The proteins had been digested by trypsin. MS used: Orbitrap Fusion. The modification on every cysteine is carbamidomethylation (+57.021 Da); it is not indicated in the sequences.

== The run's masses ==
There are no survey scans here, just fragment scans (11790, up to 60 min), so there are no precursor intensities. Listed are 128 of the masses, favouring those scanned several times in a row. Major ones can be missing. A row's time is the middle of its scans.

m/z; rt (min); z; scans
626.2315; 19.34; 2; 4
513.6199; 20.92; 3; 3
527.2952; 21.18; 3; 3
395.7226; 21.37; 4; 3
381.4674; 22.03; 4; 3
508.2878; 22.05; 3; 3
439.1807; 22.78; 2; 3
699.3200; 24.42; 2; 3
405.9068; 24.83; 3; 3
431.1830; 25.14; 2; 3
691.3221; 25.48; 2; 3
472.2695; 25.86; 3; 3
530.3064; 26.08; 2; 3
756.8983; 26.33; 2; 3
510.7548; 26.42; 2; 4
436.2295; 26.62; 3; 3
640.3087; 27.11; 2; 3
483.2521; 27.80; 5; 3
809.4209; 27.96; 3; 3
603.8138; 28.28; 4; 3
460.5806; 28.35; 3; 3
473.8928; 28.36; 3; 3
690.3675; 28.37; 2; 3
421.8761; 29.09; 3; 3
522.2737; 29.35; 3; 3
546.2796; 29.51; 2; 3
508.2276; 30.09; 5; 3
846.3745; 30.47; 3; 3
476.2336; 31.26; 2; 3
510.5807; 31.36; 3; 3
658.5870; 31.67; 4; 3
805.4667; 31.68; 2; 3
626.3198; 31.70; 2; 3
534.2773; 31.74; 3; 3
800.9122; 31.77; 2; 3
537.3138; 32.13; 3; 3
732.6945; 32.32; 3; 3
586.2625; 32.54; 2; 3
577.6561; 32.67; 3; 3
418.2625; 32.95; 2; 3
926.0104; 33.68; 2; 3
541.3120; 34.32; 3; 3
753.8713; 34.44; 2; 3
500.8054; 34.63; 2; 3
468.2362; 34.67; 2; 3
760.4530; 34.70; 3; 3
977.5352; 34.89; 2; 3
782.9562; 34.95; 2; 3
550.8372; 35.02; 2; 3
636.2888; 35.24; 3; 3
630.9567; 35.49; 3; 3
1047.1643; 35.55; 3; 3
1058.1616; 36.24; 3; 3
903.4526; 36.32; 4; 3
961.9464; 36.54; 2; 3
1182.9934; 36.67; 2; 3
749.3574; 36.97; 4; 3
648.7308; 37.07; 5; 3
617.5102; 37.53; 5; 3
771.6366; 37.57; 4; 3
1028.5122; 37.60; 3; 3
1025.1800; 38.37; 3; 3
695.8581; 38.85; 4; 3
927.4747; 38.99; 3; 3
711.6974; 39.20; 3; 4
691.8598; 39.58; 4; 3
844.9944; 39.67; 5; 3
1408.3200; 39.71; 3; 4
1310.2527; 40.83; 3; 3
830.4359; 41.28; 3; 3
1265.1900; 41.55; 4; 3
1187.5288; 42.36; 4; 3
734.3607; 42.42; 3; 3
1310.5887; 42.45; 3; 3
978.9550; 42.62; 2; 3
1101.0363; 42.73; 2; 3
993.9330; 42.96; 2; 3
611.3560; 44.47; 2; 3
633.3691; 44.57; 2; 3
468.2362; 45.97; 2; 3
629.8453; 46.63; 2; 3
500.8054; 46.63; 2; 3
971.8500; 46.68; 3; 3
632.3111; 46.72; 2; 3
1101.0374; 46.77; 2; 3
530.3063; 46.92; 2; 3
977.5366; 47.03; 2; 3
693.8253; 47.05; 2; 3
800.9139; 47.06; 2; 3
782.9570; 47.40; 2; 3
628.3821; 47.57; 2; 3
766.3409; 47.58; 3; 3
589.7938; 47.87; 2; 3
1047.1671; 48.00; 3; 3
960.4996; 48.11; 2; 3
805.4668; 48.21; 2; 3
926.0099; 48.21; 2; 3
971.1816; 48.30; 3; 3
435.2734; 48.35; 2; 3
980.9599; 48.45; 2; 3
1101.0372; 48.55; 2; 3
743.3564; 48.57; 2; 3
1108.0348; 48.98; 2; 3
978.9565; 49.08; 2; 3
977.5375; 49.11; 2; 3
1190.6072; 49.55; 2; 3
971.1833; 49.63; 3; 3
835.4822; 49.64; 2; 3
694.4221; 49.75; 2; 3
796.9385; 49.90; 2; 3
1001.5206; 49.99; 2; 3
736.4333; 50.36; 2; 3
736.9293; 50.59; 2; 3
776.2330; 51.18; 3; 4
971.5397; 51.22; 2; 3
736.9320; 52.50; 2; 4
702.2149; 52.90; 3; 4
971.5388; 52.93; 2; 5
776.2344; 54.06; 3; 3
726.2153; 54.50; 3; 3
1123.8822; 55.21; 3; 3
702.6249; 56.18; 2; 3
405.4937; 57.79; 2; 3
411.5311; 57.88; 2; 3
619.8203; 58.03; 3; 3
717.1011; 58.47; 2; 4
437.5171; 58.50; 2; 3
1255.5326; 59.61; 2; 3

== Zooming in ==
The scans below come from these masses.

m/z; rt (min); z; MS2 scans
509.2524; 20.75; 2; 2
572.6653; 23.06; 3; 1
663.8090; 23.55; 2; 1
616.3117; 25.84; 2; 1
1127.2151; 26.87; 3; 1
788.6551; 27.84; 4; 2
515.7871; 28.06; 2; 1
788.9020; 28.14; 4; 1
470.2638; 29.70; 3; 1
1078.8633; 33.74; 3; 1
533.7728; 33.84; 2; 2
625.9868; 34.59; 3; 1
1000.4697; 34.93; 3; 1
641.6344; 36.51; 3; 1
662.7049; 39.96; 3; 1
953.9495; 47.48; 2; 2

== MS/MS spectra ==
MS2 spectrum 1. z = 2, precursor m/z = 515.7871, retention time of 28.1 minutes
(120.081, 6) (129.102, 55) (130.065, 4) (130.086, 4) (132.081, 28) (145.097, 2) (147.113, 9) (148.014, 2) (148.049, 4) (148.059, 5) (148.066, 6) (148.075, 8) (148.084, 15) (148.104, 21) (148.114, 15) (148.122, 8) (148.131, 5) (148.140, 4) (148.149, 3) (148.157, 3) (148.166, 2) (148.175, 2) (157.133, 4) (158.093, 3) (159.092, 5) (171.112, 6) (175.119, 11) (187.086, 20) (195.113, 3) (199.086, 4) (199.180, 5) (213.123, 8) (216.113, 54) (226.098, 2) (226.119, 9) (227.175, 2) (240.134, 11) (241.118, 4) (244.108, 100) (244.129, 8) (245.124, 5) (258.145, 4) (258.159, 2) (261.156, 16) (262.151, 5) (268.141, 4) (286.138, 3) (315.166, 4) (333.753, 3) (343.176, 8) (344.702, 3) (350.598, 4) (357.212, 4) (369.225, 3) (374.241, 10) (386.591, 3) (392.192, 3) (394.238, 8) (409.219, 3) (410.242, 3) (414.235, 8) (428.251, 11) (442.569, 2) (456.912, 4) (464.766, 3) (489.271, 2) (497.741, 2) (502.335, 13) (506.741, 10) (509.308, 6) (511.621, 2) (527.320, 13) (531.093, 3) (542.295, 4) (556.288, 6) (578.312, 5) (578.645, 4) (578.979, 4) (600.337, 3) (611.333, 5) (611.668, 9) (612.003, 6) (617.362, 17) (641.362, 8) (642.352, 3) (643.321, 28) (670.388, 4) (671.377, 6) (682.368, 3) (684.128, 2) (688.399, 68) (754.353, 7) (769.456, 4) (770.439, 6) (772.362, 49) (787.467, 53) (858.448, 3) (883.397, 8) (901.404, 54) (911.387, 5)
Putative peptide: GWVADKLNK (very high, 99%)
Peaks accounted for:
129.102	y1-H2O
130.086	y1-NH3
147.113	y1
159.092	immonium W
216.113	a2
226.098	b2-H2O
244.108	b2
244.129	y2-NH3
261.156	y2
286.138	int(VAD)
315.166	int(ADK)
343.176	b3
344.702	y6(2+)
357.212	y3-NH3
374.241	y3
394.238	y7(2+)
414.235	int(VADK)
428.251	int(ADKL)
502.335	y4
600.337	y5-NH3
617.362	y5
670.388	y6-H2O
671.377	y6-NH3
688.399	y6
769.456	y7-H2O
770.439	y7-NH3
787.467	y7

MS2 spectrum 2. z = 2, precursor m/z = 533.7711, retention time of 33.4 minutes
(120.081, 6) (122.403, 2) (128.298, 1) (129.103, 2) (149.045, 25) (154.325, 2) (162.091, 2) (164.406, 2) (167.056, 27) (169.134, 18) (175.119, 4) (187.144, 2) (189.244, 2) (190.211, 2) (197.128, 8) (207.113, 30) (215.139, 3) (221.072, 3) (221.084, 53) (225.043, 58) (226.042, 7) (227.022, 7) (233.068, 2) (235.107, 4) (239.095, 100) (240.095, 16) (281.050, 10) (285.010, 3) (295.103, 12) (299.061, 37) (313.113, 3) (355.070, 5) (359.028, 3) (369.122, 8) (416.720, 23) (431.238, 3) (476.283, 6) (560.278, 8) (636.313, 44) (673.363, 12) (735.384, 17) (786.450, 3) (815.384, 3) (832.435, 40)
Putative peptide: SFPVCSLTR (very high, 99%)
Peaks accounted for:
120.081	immonium F
175.119	y1
207.113	a2
235.107	b2
416.720	y7(2+)
476.283	y4
636.313	y5
735.384	y6
832.435	y7

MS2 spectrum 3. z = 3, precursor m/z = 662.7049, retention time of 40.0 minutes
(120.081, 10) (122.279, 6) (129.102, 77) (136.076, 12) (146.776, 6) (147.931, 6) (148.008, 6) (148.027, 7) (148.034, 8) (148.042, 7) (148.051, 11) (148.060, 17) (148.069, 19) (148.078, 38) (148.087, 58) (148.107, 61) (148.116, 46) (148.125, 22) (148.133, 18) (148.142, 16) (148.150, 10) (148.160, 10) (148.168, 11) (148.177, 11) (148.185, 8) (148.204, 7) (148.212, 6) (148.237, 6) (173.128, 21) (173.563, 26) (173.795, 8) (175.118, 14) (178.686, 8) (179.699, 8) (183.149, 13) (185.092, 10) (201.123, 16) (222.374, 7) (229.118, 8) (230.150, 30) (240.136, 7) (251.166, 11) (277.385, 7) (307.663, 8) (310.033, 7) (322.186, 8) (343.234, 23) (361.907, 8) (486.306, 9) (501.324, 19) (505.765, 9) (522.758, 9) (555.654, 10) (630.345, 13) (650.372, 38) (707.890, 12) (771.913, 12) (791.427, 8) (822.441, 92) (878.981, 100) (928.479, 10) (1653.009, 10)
Putative peptide: TKITQDLEQVITDGLRR (high, 90%)
Peaks accounted for:
175.118	y1
230.150	b2
251.166	y4(2+)
343.234	b3
501.324	y4
650.372	y11(2+)
707.890	y12(2+)
771.913	b14(2+)
822.441	y14(2+)
878.981	y15(2+)

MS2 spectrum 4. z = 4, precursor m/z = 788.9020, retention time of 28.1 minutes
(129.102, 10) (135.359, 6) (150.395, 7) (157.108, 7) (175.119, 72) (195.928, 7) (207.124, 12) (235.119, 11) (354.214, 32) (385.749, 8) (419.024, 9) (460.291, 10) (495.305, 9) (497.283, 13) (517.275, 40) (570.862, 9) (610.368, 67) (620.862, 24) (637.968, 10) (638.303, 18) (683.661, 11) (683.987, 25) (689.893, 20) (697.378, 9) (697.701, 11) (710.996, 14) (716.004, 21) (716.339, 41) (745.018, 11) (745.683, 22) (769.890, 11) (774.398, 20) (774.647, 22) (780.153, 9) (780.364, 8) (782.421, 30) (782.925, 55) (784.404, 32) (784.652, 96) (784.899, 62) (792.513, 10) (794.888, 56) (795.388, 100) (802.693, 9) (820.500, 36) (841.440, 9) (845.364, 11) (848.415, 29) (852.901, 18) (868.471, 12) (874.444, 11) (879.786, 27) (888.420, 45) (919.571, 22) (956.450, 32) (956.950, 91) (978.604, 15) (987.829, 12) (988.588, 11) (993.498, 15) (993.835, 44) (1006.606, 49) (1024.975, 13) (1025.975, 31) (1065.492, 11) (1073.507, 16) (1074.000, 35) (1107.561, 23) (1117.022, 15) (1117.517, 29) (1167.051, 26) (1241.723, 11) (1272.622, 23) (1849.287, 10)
Putative peptide: RPTAAIPIVSPHHADSRPAN(deam)SSEKDNIDR (moderate, 75%); alternatively none of these (very low, 25%)
Peaks accounted for:
157.108	y1-H2O
175.119	y1
207.124	int(PH-CO)
235.119	int(PH)
354.214	b7(2+)
460.291	b9(2+)
497.283	b5
517.275	y4
610.368	b6
620.862	b12(2+)
638.303	y17(3+)
683.987	y18(3+)
697.378	b20(3+)
716.339	y19(3+)
782.421	b15(2+)
782.925	b15(2+)+i
784.404	precursor-H2O(4+)
784.652	precursor-NH3(4+)
784.899	precursor-NH3(4+)+i
792.513	a8
795.388	y14(2+)
820.500	b8
848.415	y23(3+)
852.901	y15(2+)
888.420	y16(2+)
919.571	b9
956.950	y17(2+)
988.588	b10-H2O
993.498	b28(3+)
993.835	b28(3+)+i
1006.606	b10
1065.492	y19-NH3(2+)
1074.000	y19(2+)
1117.517	y20(2+)
1167.051	y21(2+)

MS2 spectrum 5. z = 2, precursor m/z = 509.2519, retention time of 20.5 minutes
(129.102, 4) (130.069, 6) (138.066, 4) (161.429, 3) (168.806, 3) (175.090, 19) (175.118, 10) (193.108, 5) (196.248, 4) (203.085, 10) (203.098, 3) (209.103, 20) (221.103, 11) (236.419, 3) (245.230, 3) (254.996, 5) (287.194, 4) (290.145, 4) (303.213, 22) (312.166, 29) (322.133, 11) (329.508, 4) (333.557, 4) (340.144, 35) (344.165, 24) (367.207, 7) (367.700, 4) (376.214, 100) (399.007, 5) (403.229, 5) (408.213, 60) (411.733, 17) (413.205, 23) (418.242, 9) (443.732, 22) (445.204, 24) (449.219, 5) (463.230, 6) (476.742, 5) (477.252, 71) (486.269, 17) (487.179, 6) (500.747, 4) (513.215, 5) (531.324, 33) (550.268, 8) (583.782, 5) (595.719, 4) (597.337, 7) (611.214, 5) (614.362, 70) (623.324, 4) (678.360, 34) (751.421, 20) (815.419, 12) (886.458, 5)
Putative peptide: MAHM(ox)IDRK (very high, 99%)
Peaks accounted for:
129.102	y1-H2O
175.090	a2
203.085	b2
303.213	y2
322.133	b3-H2O
340.144	b3
376.214	y6-CH4SO(2+)
408.213	y6(2+)
411.733	y7-CH4SO(2+)
418.242	y3
443.732	y7(2+)
477.252	precursor-CH4SO(2+)
487.179	b4
513.215	int(HM(ox)ID)
531.324	y4
614.362	y5-CH4SO
678.360	y5
751.421	y6-CH4SO
815.419	y6
886.458	y7

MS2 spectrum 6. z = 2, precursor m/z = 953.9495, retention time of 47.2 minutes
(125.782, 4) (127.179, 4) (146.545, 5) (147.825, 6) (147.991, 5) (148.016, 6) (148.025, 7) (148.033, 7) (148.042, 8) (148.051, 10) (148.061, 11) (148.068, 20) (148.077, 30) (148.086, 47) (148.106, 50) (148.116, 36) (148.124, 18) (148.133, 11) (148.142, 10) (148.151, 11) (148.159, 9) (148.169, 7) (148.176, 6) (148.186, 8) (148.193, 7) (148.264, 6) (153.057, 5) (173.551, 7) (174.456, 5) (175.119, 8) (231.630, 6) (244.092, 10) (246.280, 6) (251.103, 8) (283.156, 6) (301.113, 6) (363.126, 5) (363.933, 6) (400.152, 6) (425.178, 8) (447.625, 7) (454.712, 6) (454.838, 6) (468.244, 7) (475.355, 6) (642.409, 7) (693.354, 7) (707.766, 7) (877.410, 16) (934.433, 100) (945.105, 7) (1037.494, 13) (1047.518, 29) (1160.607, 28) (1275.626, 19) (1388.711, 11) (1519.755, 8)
Putative peptide: DQGSMLDLIGGGSQQSASR (very high, 99%)
Peaks accounted for:
175.119	y1
244.092	b2
301.113	b3
877.410	y9
934.433	y10
1047.518	y11
1160.607	y12
1275.626	y13
1388.711	y14
1519.755	y15

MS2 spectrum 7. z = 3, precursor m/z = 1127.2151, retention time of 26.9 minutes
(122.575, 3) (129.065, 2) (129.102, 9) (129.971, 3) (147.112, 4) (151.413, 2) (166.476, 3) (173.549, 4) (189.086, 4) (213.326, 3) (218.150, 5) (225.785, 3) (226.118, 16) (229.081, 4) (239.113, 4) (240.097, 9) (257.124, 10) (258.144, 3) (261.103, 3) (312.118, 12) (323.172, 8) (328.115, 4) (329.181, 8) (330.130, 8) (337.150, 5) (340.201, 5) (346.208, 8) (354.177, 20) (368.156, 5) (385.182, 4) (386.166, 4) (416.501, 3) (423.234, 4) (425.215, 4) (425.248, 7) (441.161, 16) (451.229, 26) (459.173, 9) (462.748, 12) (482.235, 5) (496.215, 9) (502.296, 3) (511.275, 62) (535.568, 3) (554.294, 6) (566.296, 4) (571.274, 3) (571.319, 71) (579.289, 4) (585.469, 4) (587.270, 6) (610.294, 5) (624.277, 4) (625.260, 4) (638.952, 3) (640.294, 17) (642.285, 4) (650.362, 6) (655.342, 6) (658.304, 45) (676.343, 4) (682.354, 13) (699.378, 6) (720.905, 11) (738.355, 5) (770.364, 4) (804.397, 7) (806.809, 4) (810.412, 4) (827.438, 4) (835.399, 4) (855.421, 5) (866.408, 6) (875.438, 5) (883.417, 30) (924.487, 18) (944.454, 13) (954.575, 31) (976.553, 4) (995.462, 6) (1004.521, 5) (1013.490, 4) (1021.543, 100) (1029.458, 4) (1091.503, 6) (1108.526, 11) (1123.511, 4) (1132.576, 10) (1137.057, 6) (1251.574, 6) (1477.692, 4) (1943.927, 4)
Putative peptide: (ac)-ADTEKAPQPQPQQQQQQEQQPPQQPQQAK (very high, 99%)
Peaks accounted for:
129.102	y1-H2O
147.112	y1
218.150	y2
226.118	int(PQ)
229.081	b2
257.124	int(QQ)
258.144	int(EK)
312.118	b3-H2O
323.172	int(PQP)
329.181	y3-NH3
330.130	b3
346.208	y3
354.177	int(QPQ)
368.156	int(QQE-H2O)
385.182	int(QQQ)
386.166	int(QQE)
425.215	int(PQQA)
425.248	int(KAPQ)
441.161	b4-H2O
451.229	int(PQPQ)
459.173	b4
462.748	y8(2+)
482.235	int(QPQQ)
511.275	y9(2+)
554.294	y5-NH3
571.319	y5
579.289	int(PQPQQ)
587.270	b5
610.294	int(PQQQQ)
640.294	b6-H2O
658.304	b6
676.343	int(PQPQPQ)
682.354	y6-NH3
699.378	y6
738.355	int(PQQQQQ)
810.412	y7-NH3
827.438	y7
855.421	a8
883.417	b8
924.487	y8
1004.521	y9-NH3
1021.543	y9
1091.503	b10-NH3
1108.526	b10
1132.576	y10-NH3

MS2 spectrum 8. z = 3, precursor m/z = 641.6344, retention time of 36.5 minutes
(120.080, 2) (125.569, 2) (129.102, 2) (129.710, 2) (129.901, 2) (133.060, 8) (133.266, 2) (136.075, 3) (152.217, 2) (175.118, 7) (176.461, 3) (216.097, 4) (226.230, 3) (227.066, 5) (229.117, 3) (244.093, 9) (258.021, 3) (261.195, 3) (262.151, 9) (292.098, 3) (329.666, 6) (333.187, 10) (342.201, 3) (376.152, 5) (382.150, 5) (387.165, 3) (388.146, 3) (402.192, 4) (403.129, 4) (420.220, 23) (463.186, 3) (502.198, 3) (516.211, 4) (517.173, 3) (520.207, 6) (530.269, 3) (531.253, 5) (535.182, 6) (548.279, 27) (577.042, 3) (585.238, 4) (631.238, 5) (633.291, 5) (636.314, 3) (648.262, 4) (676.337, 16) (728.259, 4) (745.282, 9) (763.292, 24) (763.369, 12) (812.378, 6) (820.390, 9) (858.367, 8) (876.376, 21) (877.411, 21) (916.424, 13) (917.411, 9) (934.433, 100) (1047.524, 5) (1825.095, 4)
Relative to scan 6, the neutral mass is about 16.00 Da heavier. The peaks in common include that scan's b2, y1, y9, y10 and y11.
Putative peptide: DQGSM(ox)LDLIGGGSQQSASR (very high, 99%)
Peaks accounted for:
175.118	y1
216.097	a2
227.066	b2-NH3
229.117	int(LD)
244.093	b2
262.151	y2
292.098	int(GSM(ox))
329.666	y6-H2O(2+)
333.187	y3
342.201	int(LDL)
376.152	int(M(ox)LD)
388.146	b4
420.220	y4
463.186	int(SM(ox)LD)
517.173	b5-H2O
530.269	y5-H2O
531.253	y5-NH3
535.182	b5
548.279	y5
631.238	b6-NH3
648.262	b6
676.337	y6
745.282	b7-H2O
763.292	b7
763.369	y7
812.378	b8-CH4SO
820.390	y8
858.367	b8-H2O
876.376	b8
877.411	y9
916.424	y10-H2O
917.411	y10-NH3
934.433	y10
1047.524	y11

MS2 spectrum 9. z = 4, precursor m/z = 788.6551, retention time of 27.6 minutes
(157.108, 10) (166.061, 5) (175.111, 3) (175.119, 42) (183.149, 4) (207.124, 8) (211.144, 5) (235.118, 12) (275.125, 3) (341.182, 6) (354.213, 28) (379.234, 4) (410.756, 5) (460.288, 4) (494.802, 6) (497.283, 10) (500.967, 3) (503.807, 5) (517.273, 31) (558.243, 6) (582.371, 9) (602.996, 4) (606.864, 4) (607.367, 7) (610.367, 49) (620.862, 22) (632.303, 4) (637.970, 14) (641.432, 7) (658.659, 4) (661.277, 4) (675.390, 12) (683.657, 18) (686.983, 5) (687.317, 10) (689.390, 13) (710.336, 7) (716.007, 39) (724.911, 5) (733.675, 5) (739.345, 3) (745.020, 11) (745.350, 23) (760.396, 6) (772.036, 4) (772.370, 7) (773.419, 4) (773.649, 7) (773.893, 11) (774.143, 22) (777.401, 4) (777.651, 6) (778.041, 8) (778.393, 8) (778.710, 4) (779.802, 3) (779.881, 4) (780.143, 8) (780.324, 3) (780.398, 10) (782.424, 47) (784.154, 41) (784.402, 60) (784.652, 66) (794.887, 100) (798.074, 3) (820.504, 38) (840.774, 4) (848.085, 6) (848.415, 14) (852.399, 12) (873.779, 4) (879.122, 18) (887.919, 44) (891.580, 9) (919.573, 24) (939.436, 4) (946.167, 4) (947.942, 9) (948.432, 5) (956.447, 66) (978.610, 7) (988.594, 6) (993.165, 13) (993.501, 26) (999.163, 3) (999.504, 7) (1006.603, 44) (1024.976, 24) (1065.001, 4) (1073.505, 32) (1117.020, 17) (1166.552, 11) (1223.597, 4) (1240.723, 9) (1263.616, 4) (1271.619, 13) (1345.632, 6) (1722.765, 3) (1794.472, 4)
Putative peptide: RPTAAIPIVSPHHADSRPANSSEKDNIDR (very high, 99%)
Peaks accounted for:
157.108	y1-H2O
175.119	y1
183.149	int(IP-CO)
207.124	int(PH-CO)
211.144	int(IP)
235.118	int(PH)
275.125	int(HH)
341.182	int(PTAA)
354.213	b7(2+)
410.756	b8(2+)
460.288	b9(2+)
494.802	b10-H2O(2+)
497.283	b5
503.807	b10(2+)
517.273	y4
558.243	int(PHHAD)
582.371	a6
602.996	b17(3+)
610.367	b6
620.862	b12(2+)
632.303	y5
637.970	y17(3+)
683.657	y18(3+)
689.390	b13(2+)
716.007	y19(3+)
724.911	b14(2+)
745.020	y20(3+)
745.350	y20(3+)+i
760.396	y6
773.419	b15-H2O(2+)
778.041	y21(3+)
782.424	b15(2+)
784.154	precursor-H2O(4+)
784.402	precursor-NH3(4+)
784.652	precursor-NH3(4+)+i
794.887	y14(2+)
798.074	b23(3+)
820.504	b8
840.774	b24(3+)
848.085	y23(3+)
848.415	y23(3+)+i
852.399	y15(2+)
879.122	b25(3+)
887.919	y16(2+)
891.580	a9
919.573	b9
947.942	y17-NH3(2+)
956.447	y17(2+)
978.610	a10
988.594	b10-H2O
993.165	b28(3+)
993.501	b28(3+)+i
999.163	y28(3+)
999.504	y28(3+)+i
1006.603	b10
1024.976	y18(2+)
1065.001	y19-NH3(2+)
1073.505	y19(2+)
1117.020	y20(2+)
1166.552	y21(2+)
1240.723	b12
1271.619	y23(2+)
1345.632	y12

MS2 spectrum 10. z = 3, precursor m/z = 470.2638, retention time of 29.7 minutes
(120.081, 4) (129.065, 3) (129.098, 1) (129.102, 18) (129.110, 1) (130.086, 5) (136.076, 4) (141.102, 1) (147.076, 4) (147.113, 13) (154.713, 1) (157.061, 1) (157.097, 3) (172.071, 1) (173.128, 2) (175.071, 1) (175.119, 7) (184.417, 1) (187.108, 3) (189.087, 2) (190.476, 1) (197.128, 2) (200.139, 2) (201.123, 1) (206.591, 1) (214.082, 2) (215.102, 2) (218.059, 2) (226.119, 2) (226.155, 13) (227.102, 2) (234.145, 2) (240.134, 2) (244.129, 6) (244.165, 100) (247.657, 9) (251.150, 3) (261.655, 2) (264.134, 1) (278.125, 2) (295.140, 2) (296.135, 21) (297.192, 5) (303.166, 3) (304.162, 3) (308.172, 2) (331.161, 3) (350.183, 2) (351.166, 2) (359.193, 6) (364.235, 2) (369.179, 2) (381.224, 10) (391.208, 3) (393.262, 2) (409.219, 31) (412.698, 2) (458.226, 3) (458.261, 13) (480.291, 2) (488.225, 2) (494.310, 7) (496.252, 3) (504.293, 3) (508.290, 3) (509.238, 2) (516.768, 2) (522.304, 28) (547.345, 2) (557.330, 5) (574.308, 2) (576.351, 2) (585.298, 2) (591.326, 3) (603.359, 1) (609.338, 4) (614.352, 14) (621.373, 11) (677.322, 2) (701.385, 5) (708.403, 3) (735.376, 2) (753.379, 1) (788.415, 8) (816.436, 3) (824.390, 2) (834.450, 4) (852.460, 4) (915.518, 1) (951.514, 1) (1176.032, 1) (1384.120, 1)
Putative peptide: TGHLIVSSGVVDPK (very high, 99%)
Peaks accounted for:
129.102	y1-H2O
130.086	y1-NH3
147.076	int(SS-CO)
147.113	y1
157.061	int(SS-H2O)
157.097	int(GV)
175.071	int(SS)
187.108	int(VS)
215.102	int(VD)
226.119	int(SGV-H2O)
226.155	y2-H2O
244.129	int(SGV)
244.165	y2
251.150	int(HL)
261.655	b5(2+)
278.125	b3-H2O
296.135	b3
308.172	int(GHL)
331.161	int(VSSG)
359.193	y3
364.235	int(HLI)
381.224	a4
391.208	b4-H2O
409.219	b4
458.261	y4
494.310	a5
504.293	b5-H2O
522.304	b5
557.330	y5
574.308	b12-H2O(2+)
603.359	b6-H2O
614.352	y6
621.373	b6
701.385	y7
708.403	b7
788.415	y8
834.450	b9-H2O
852.460	b9

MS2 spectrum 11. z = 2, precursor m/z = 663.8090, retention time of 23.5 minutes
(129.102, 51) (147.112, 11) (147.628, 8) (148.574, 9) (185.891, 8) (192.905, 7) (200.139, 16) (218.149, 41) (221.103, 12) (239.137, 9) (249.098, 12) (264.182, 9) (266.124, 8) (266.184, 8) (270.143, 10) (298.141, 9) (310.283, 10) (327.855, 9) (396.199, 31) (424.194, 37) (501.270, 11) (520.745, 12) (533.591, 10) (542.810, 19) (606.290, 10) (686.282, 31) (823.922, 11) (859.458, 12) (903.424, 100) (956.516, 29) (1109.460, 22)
Putative peptide: SAQHPAECIDAK (high, 90%)
Peaks accounted for:
129.102	y1-H2O
147.112	y1
200.139	y2-H2O
218.149	y2
266.124	int(QH)
298.141	int(PAE)
396.199	a4
424.194	b4
520.745	y9(2+)
606.290	y5
686.282	int(PAECID)
903.424	y8
1109.460	b10

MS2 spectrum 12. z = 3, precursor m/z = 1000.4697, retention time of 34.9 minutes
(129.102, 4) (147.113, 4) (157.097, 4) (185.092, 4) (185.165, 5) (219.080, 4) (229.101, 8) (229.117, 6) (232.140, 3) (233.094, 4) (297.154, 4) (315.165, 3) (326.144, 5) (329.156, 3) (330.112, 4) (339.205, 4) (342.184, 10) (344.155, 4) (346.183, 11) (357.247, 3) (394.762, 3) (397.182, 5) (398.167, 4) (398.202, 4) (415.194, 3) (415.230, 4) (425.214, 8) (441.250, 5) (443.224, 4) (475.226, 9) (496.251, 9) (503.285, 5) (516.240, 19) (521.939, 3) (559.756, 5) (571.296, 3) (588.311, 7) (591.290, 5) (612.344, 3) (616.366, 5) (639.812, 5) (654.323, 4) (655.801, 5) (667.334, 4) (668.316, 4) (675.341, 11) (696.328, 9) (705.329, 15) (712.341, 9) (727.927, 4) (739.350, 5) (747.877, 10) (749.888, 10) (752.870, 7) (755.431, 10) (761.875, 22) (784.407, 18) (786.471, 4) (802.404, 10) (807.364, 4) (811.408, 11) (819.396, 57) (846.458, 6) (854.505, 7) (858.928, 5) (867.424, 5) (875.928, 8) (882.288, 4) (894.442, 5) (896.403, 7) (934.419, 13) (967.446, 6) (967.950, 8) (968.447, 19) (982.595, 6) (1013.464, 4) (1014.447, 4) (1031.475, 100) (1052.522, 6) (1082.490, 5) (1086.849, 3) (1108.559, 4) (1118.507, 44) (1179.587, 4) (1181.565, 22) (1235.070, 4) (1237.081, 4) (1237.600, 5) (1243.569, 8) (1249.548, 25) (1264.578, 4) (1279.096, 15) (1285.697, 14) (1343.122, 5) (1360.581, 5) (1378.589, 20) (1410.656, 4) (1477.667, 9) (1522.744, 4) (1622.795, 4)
Putative peptide: VGGTGAAGGRPGNEPMLVEMSPDGSSLENGR (very high, 99%)
Peaks accounted for:
129.102	a2
157.097	b2
185.092	int(SP)
219.080	int(MS)
229.101	int(PM)
229.117	int(VE)
232.140	y2
297.154	b4-H2O
315.165	b4
329.156	y3-NH3
342.184	int(PML)
346.183	y3
398.167	int(PGNE)
415.230	a6
425.214	b6-H2O
441.250	int(PMLV)
443.224	b6
475.226	y4
496.251	b7-H2O
516.240	y10(2+)
559.756	y11(2+)
588.311	y5
591.290	b14(2+)
639.812	b15(2+)
675.341	y6
696.328	b16-H2O(2+)
705.329	b16(2+)
752.870	b17-H2O(2+)
761.875	b17(2+)
784.407	b10
802.404	b18-H2O(2+)
811.408	b18(2+)
819.396	y8
867.424	b19-NH3(2+)
875.928	b19(2+)
934.419	y9
967.446	y30(3+)
1013.464	y10-H2O
1014.447	y10-NH3
1031.475	y10
1052.522	b13
1082.490	b23-NH3(2+)
1118.507	y11
1181.565	b14
1235.070	y24-NH3(2+)
1243.569	y24(2+)
1249.548	y12
1279.096	y25(2+)
1343.122	y27(2+)
1360.581	y13-H2O
1378.589	y13
1477.667	y14
1522.744	b17

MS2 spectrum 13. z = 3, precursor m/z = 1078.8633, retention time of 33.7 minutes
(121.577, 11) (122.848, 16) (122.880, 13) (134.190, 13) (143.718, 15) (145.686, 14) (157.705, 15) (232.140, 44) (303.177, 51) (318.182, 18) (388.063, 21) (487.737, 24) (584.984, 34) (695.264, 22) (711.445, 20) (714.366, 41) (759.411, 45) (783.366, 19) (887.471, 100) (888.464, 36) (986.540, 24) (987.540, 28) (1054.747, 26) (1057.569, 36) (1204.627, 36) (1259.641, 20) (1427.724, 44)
Putative peptide: NSHLGPPTSTVISDQSANPASDAVQNQTLAGR picked at isotope +1 (moderate, 80%); alternatively NSHLGPPTSTVISDQSAN(deam)PASDAVQNQTLAGR (very low, 10%); alternatively none of these (very low, 10%)
A deamidated peptide is hard to tell from a heavier isotope of the unmodified one.
Peaks accounted for (first sequence):
232.140	y2
303.177	y3
487.737	b10-H2O(2+)
714.366	y14(2+)
759.411	y7
887.471	y8
986.540	y9
987.540	y9+i
1057.569	y10
1204.627	b12
1259.641	y12
1427.724	y14

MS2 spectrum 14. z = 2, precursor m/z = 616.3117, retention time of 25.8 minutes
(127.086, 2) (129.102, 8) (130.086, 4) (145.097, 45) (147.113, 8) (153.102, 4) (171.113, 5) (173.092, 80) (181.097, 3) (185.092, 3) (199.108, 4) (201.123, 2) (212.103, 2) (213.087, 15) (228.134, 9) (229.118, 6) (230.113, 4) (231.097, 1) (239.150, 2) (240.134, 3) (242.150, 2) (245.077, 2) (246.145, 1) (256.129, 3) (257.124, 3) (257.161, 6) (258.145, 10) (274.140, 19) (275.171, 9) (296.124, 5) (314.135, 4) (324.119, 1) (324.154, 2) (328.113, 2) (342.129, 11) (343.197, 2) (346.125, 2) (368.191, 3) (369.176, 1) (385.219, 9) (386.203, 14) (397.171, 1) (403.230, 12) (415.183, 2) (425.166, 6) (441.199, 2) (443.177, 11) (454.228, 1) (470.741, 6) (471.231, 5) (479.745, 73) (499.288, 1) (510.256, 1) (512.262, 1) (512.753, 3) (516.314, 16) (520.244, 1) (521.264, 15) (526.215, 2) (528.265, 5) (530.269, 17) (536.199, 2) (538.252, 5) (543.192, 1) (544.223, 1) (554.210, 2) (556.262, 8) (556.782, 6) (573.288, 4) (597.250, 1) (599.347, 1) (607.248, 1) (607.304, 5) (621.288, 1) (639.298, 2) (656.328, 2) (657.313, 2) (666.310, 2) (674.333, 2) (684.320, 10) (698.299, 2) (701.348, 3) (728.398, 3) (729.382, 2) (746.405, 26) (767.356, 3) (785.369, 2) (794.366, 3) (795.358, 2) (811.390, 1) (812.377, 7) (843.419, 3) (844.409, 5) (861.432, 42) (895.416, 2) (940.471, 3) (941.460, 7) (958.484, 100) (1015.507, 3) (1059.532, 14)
Putative peptide: TATPDETLQQK (very high, 99%)
Peaks accounted for:
129.102	y1-H2O
130.086	y1-NH3
145.097	a2
147.113	y1
171.113	int(TP-CO)
173.092	b2
181.097	int(TP-H2O)
185.092	int(PD-CO)
199.108	int(TP)
213.087	int(PD)
231.097	int(ET)
242.150	int(LQ)
245.077	int(DE)
246.145	a3
256.129	b3-H2O
257.124	int(QQ)
257.161	y2-H2O
258.145	y2-NH3
274.140	b3
275.171	y2
296.124	int(TPD-H2O)
314.135	int(TPD)
324.119	int(PDE-H2O)
328.113	int(DET-H2O)
342.129	int(PDE)
343.197	int(TLQ)
346.125	int(DET)
385.219	y3-H2O
386.203	y3-NH3
403.230	y3
443.177	int(TPDE)
470.741	y8-H2O(2+)
471.231	y8-NH3(2+)
479.745	y8(2+)
499.288	y4-NH3
516.314	y4
521.264	y9-H2O(2+)
530.269	y9(2+)
556.262	int(PDETL)
556.782	y10-H2O(2+)
597.250	b6-H2O
599.347	y5-H2O
607.304	precursor-H2O(2+)
684.320	int(PDETLQ)
698.299	b7-H2O
728.398	y6-H2O
729.382	y6-NH3
746.405	y6
811.390	b8-H2O
843.419	y7-H2O
844.409	y7-NH3
861.432	y7
940.471	y8-H2O
941.460	y8-NH3
958.484	y8
1059.532	y9

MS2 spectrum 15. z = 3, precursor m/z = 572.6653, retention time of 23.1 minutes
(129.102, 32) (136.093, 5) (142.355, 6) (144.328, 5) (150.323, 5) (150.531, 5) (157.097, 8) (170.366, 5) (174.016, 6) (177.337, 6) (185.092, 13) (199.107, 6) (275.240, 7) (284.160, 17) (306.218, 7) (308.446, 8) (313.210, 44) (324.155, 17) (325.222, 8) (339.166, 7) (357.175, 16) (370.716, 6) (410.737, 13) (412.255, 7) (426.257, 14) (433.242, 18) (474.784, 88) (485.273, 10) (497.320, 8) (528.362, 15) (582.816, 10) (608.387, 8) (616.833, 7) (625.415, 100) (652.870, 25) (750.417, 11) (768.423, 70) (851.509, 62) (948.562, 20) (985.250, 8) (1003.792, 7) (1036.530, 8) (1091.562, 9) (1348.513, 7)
Putative peptide: SPVKPTSAPPEPPKRK (high, 90%)
Peaks accounted for:
129.102	y1-H2O
157.097	a2
185.092	b2
199.107	int(PT)
284.160	b3
313.210	y5(2+)
324.155	int(PPE)
325.222	int(PVK)
357.175	int(PTSA)
412.255	b4
426.257	y7(2+)
433.242	b9(2+)
474.784	y8(2+)
528.362	y4
608.387	y5-NH3
625.415	y5
652.870	y12(2+)
750.417	b8-H2O
768.423	b8
851.509	y7
948.562	y8
1091.562	b11

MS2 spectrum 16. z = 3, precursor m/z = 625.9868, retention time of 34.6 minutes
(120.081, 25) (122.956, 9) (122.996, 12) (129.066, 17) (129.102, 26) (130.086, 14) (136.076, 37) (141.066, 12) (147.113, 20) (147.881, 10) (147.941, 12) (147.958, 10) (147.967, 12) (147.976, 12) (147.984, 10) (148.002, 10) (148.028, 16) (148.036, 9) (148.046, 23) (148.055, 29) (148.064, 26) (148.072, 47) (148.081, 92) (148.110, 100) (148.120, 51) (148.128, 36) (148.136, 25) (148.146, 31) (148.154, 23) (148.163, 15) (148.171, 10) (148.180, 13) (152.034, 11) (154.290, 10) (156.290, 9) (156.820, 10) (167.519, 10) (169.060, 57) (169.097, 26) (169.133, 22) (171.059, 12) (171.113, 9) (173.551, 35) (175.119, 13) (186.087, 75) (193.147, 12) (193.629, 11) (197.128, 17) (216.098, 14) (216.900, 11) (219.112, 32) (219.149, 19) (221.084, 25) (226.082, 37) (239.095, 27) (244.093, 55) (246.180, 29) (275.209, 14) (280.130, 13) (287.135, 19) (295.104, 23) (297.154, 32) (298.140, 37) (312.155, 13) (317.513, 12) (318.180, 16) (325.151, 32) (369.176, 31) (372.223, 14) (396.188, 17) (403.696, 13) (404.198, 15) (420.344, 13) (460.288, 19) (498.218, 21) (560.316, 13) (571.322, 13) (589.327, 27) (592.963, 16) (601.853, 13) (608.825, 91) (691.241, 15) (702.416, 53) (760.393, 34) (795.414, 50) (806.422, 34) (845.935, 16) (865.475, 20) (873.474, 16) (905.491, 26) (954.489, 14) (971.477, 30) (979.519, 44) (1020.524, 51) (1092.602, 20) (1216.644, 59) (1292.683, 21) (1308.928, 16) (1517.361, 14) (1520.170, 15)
Putative peptide: GQTPAEAELNYLENAKK (very high, 99%)
Peaks accounted for:
129.102	y1-H2O
130.086	y1-NH3
136.076	immonium Y
147.113	y1
169.060	b2-NH3
186.087	b2
275.209	y2
280.130	int(PAE-H2O)
287.135	b3
298.140	int(PAE)
369.176	int(PAEA)
460.288	y4
498.218	int(PAEAE)
571.322	y5-H2O
589.327	y5
702.416	y6
795.414	y14(2+)
845.935	y15(2+)
865.475	y7
979.519	y8
1092.602	y9
1292.683	y11
Probably mixed in: ENVAFVPVDVTSEKDVK/3 at m/z 625.99, with b2 244.093, y2 246.180, y7 806.422, y8 905.491, b9 971.477, y9 1020.524, y11 1216.644

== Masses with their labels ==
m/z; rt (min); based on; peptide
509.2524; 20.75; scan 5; MAHM(ox)IDRK
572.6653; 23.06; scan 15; SPVKPTSAPPEPPKRK
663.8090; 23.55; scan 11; SAQHPAECIDAK
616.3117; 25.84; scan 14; TATPDETLQQK
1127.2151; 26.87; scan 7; (ac)-ADTEKAPQPQPQQQQQQEQQPPQQPQQAK
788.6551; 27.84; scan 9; RPTAAIPIVSPHHADSRPANSSEKDNIDR
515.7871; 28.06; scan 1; GWVADKLNK
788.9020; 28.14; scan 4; RPTAAIPIVSPHHADSRPAN(deam)SSEKDNIDR (uncertain)
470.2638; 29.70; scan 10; TGHLIVSSGVVDPK
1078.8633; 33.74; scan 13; NSHLGPPTSTVISDQSANPASDAVQNQTLAGR picked at isotope +1 (uncertain)
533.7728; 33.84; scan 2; SFPVCSLTR
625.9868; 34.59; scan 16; GQTPAEAELNYLENAKK
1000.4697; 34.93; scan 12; VGGTGAAGGRPGNEPMLVEMSPDGSSLENGR
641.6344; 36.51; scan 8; DQGSM(ox)LDLIGGGSQQSASR
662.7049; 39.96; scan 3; TKITQDLEQVITDGLRR
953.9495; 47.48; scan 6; DQGSMLDLIGGGSQQSASR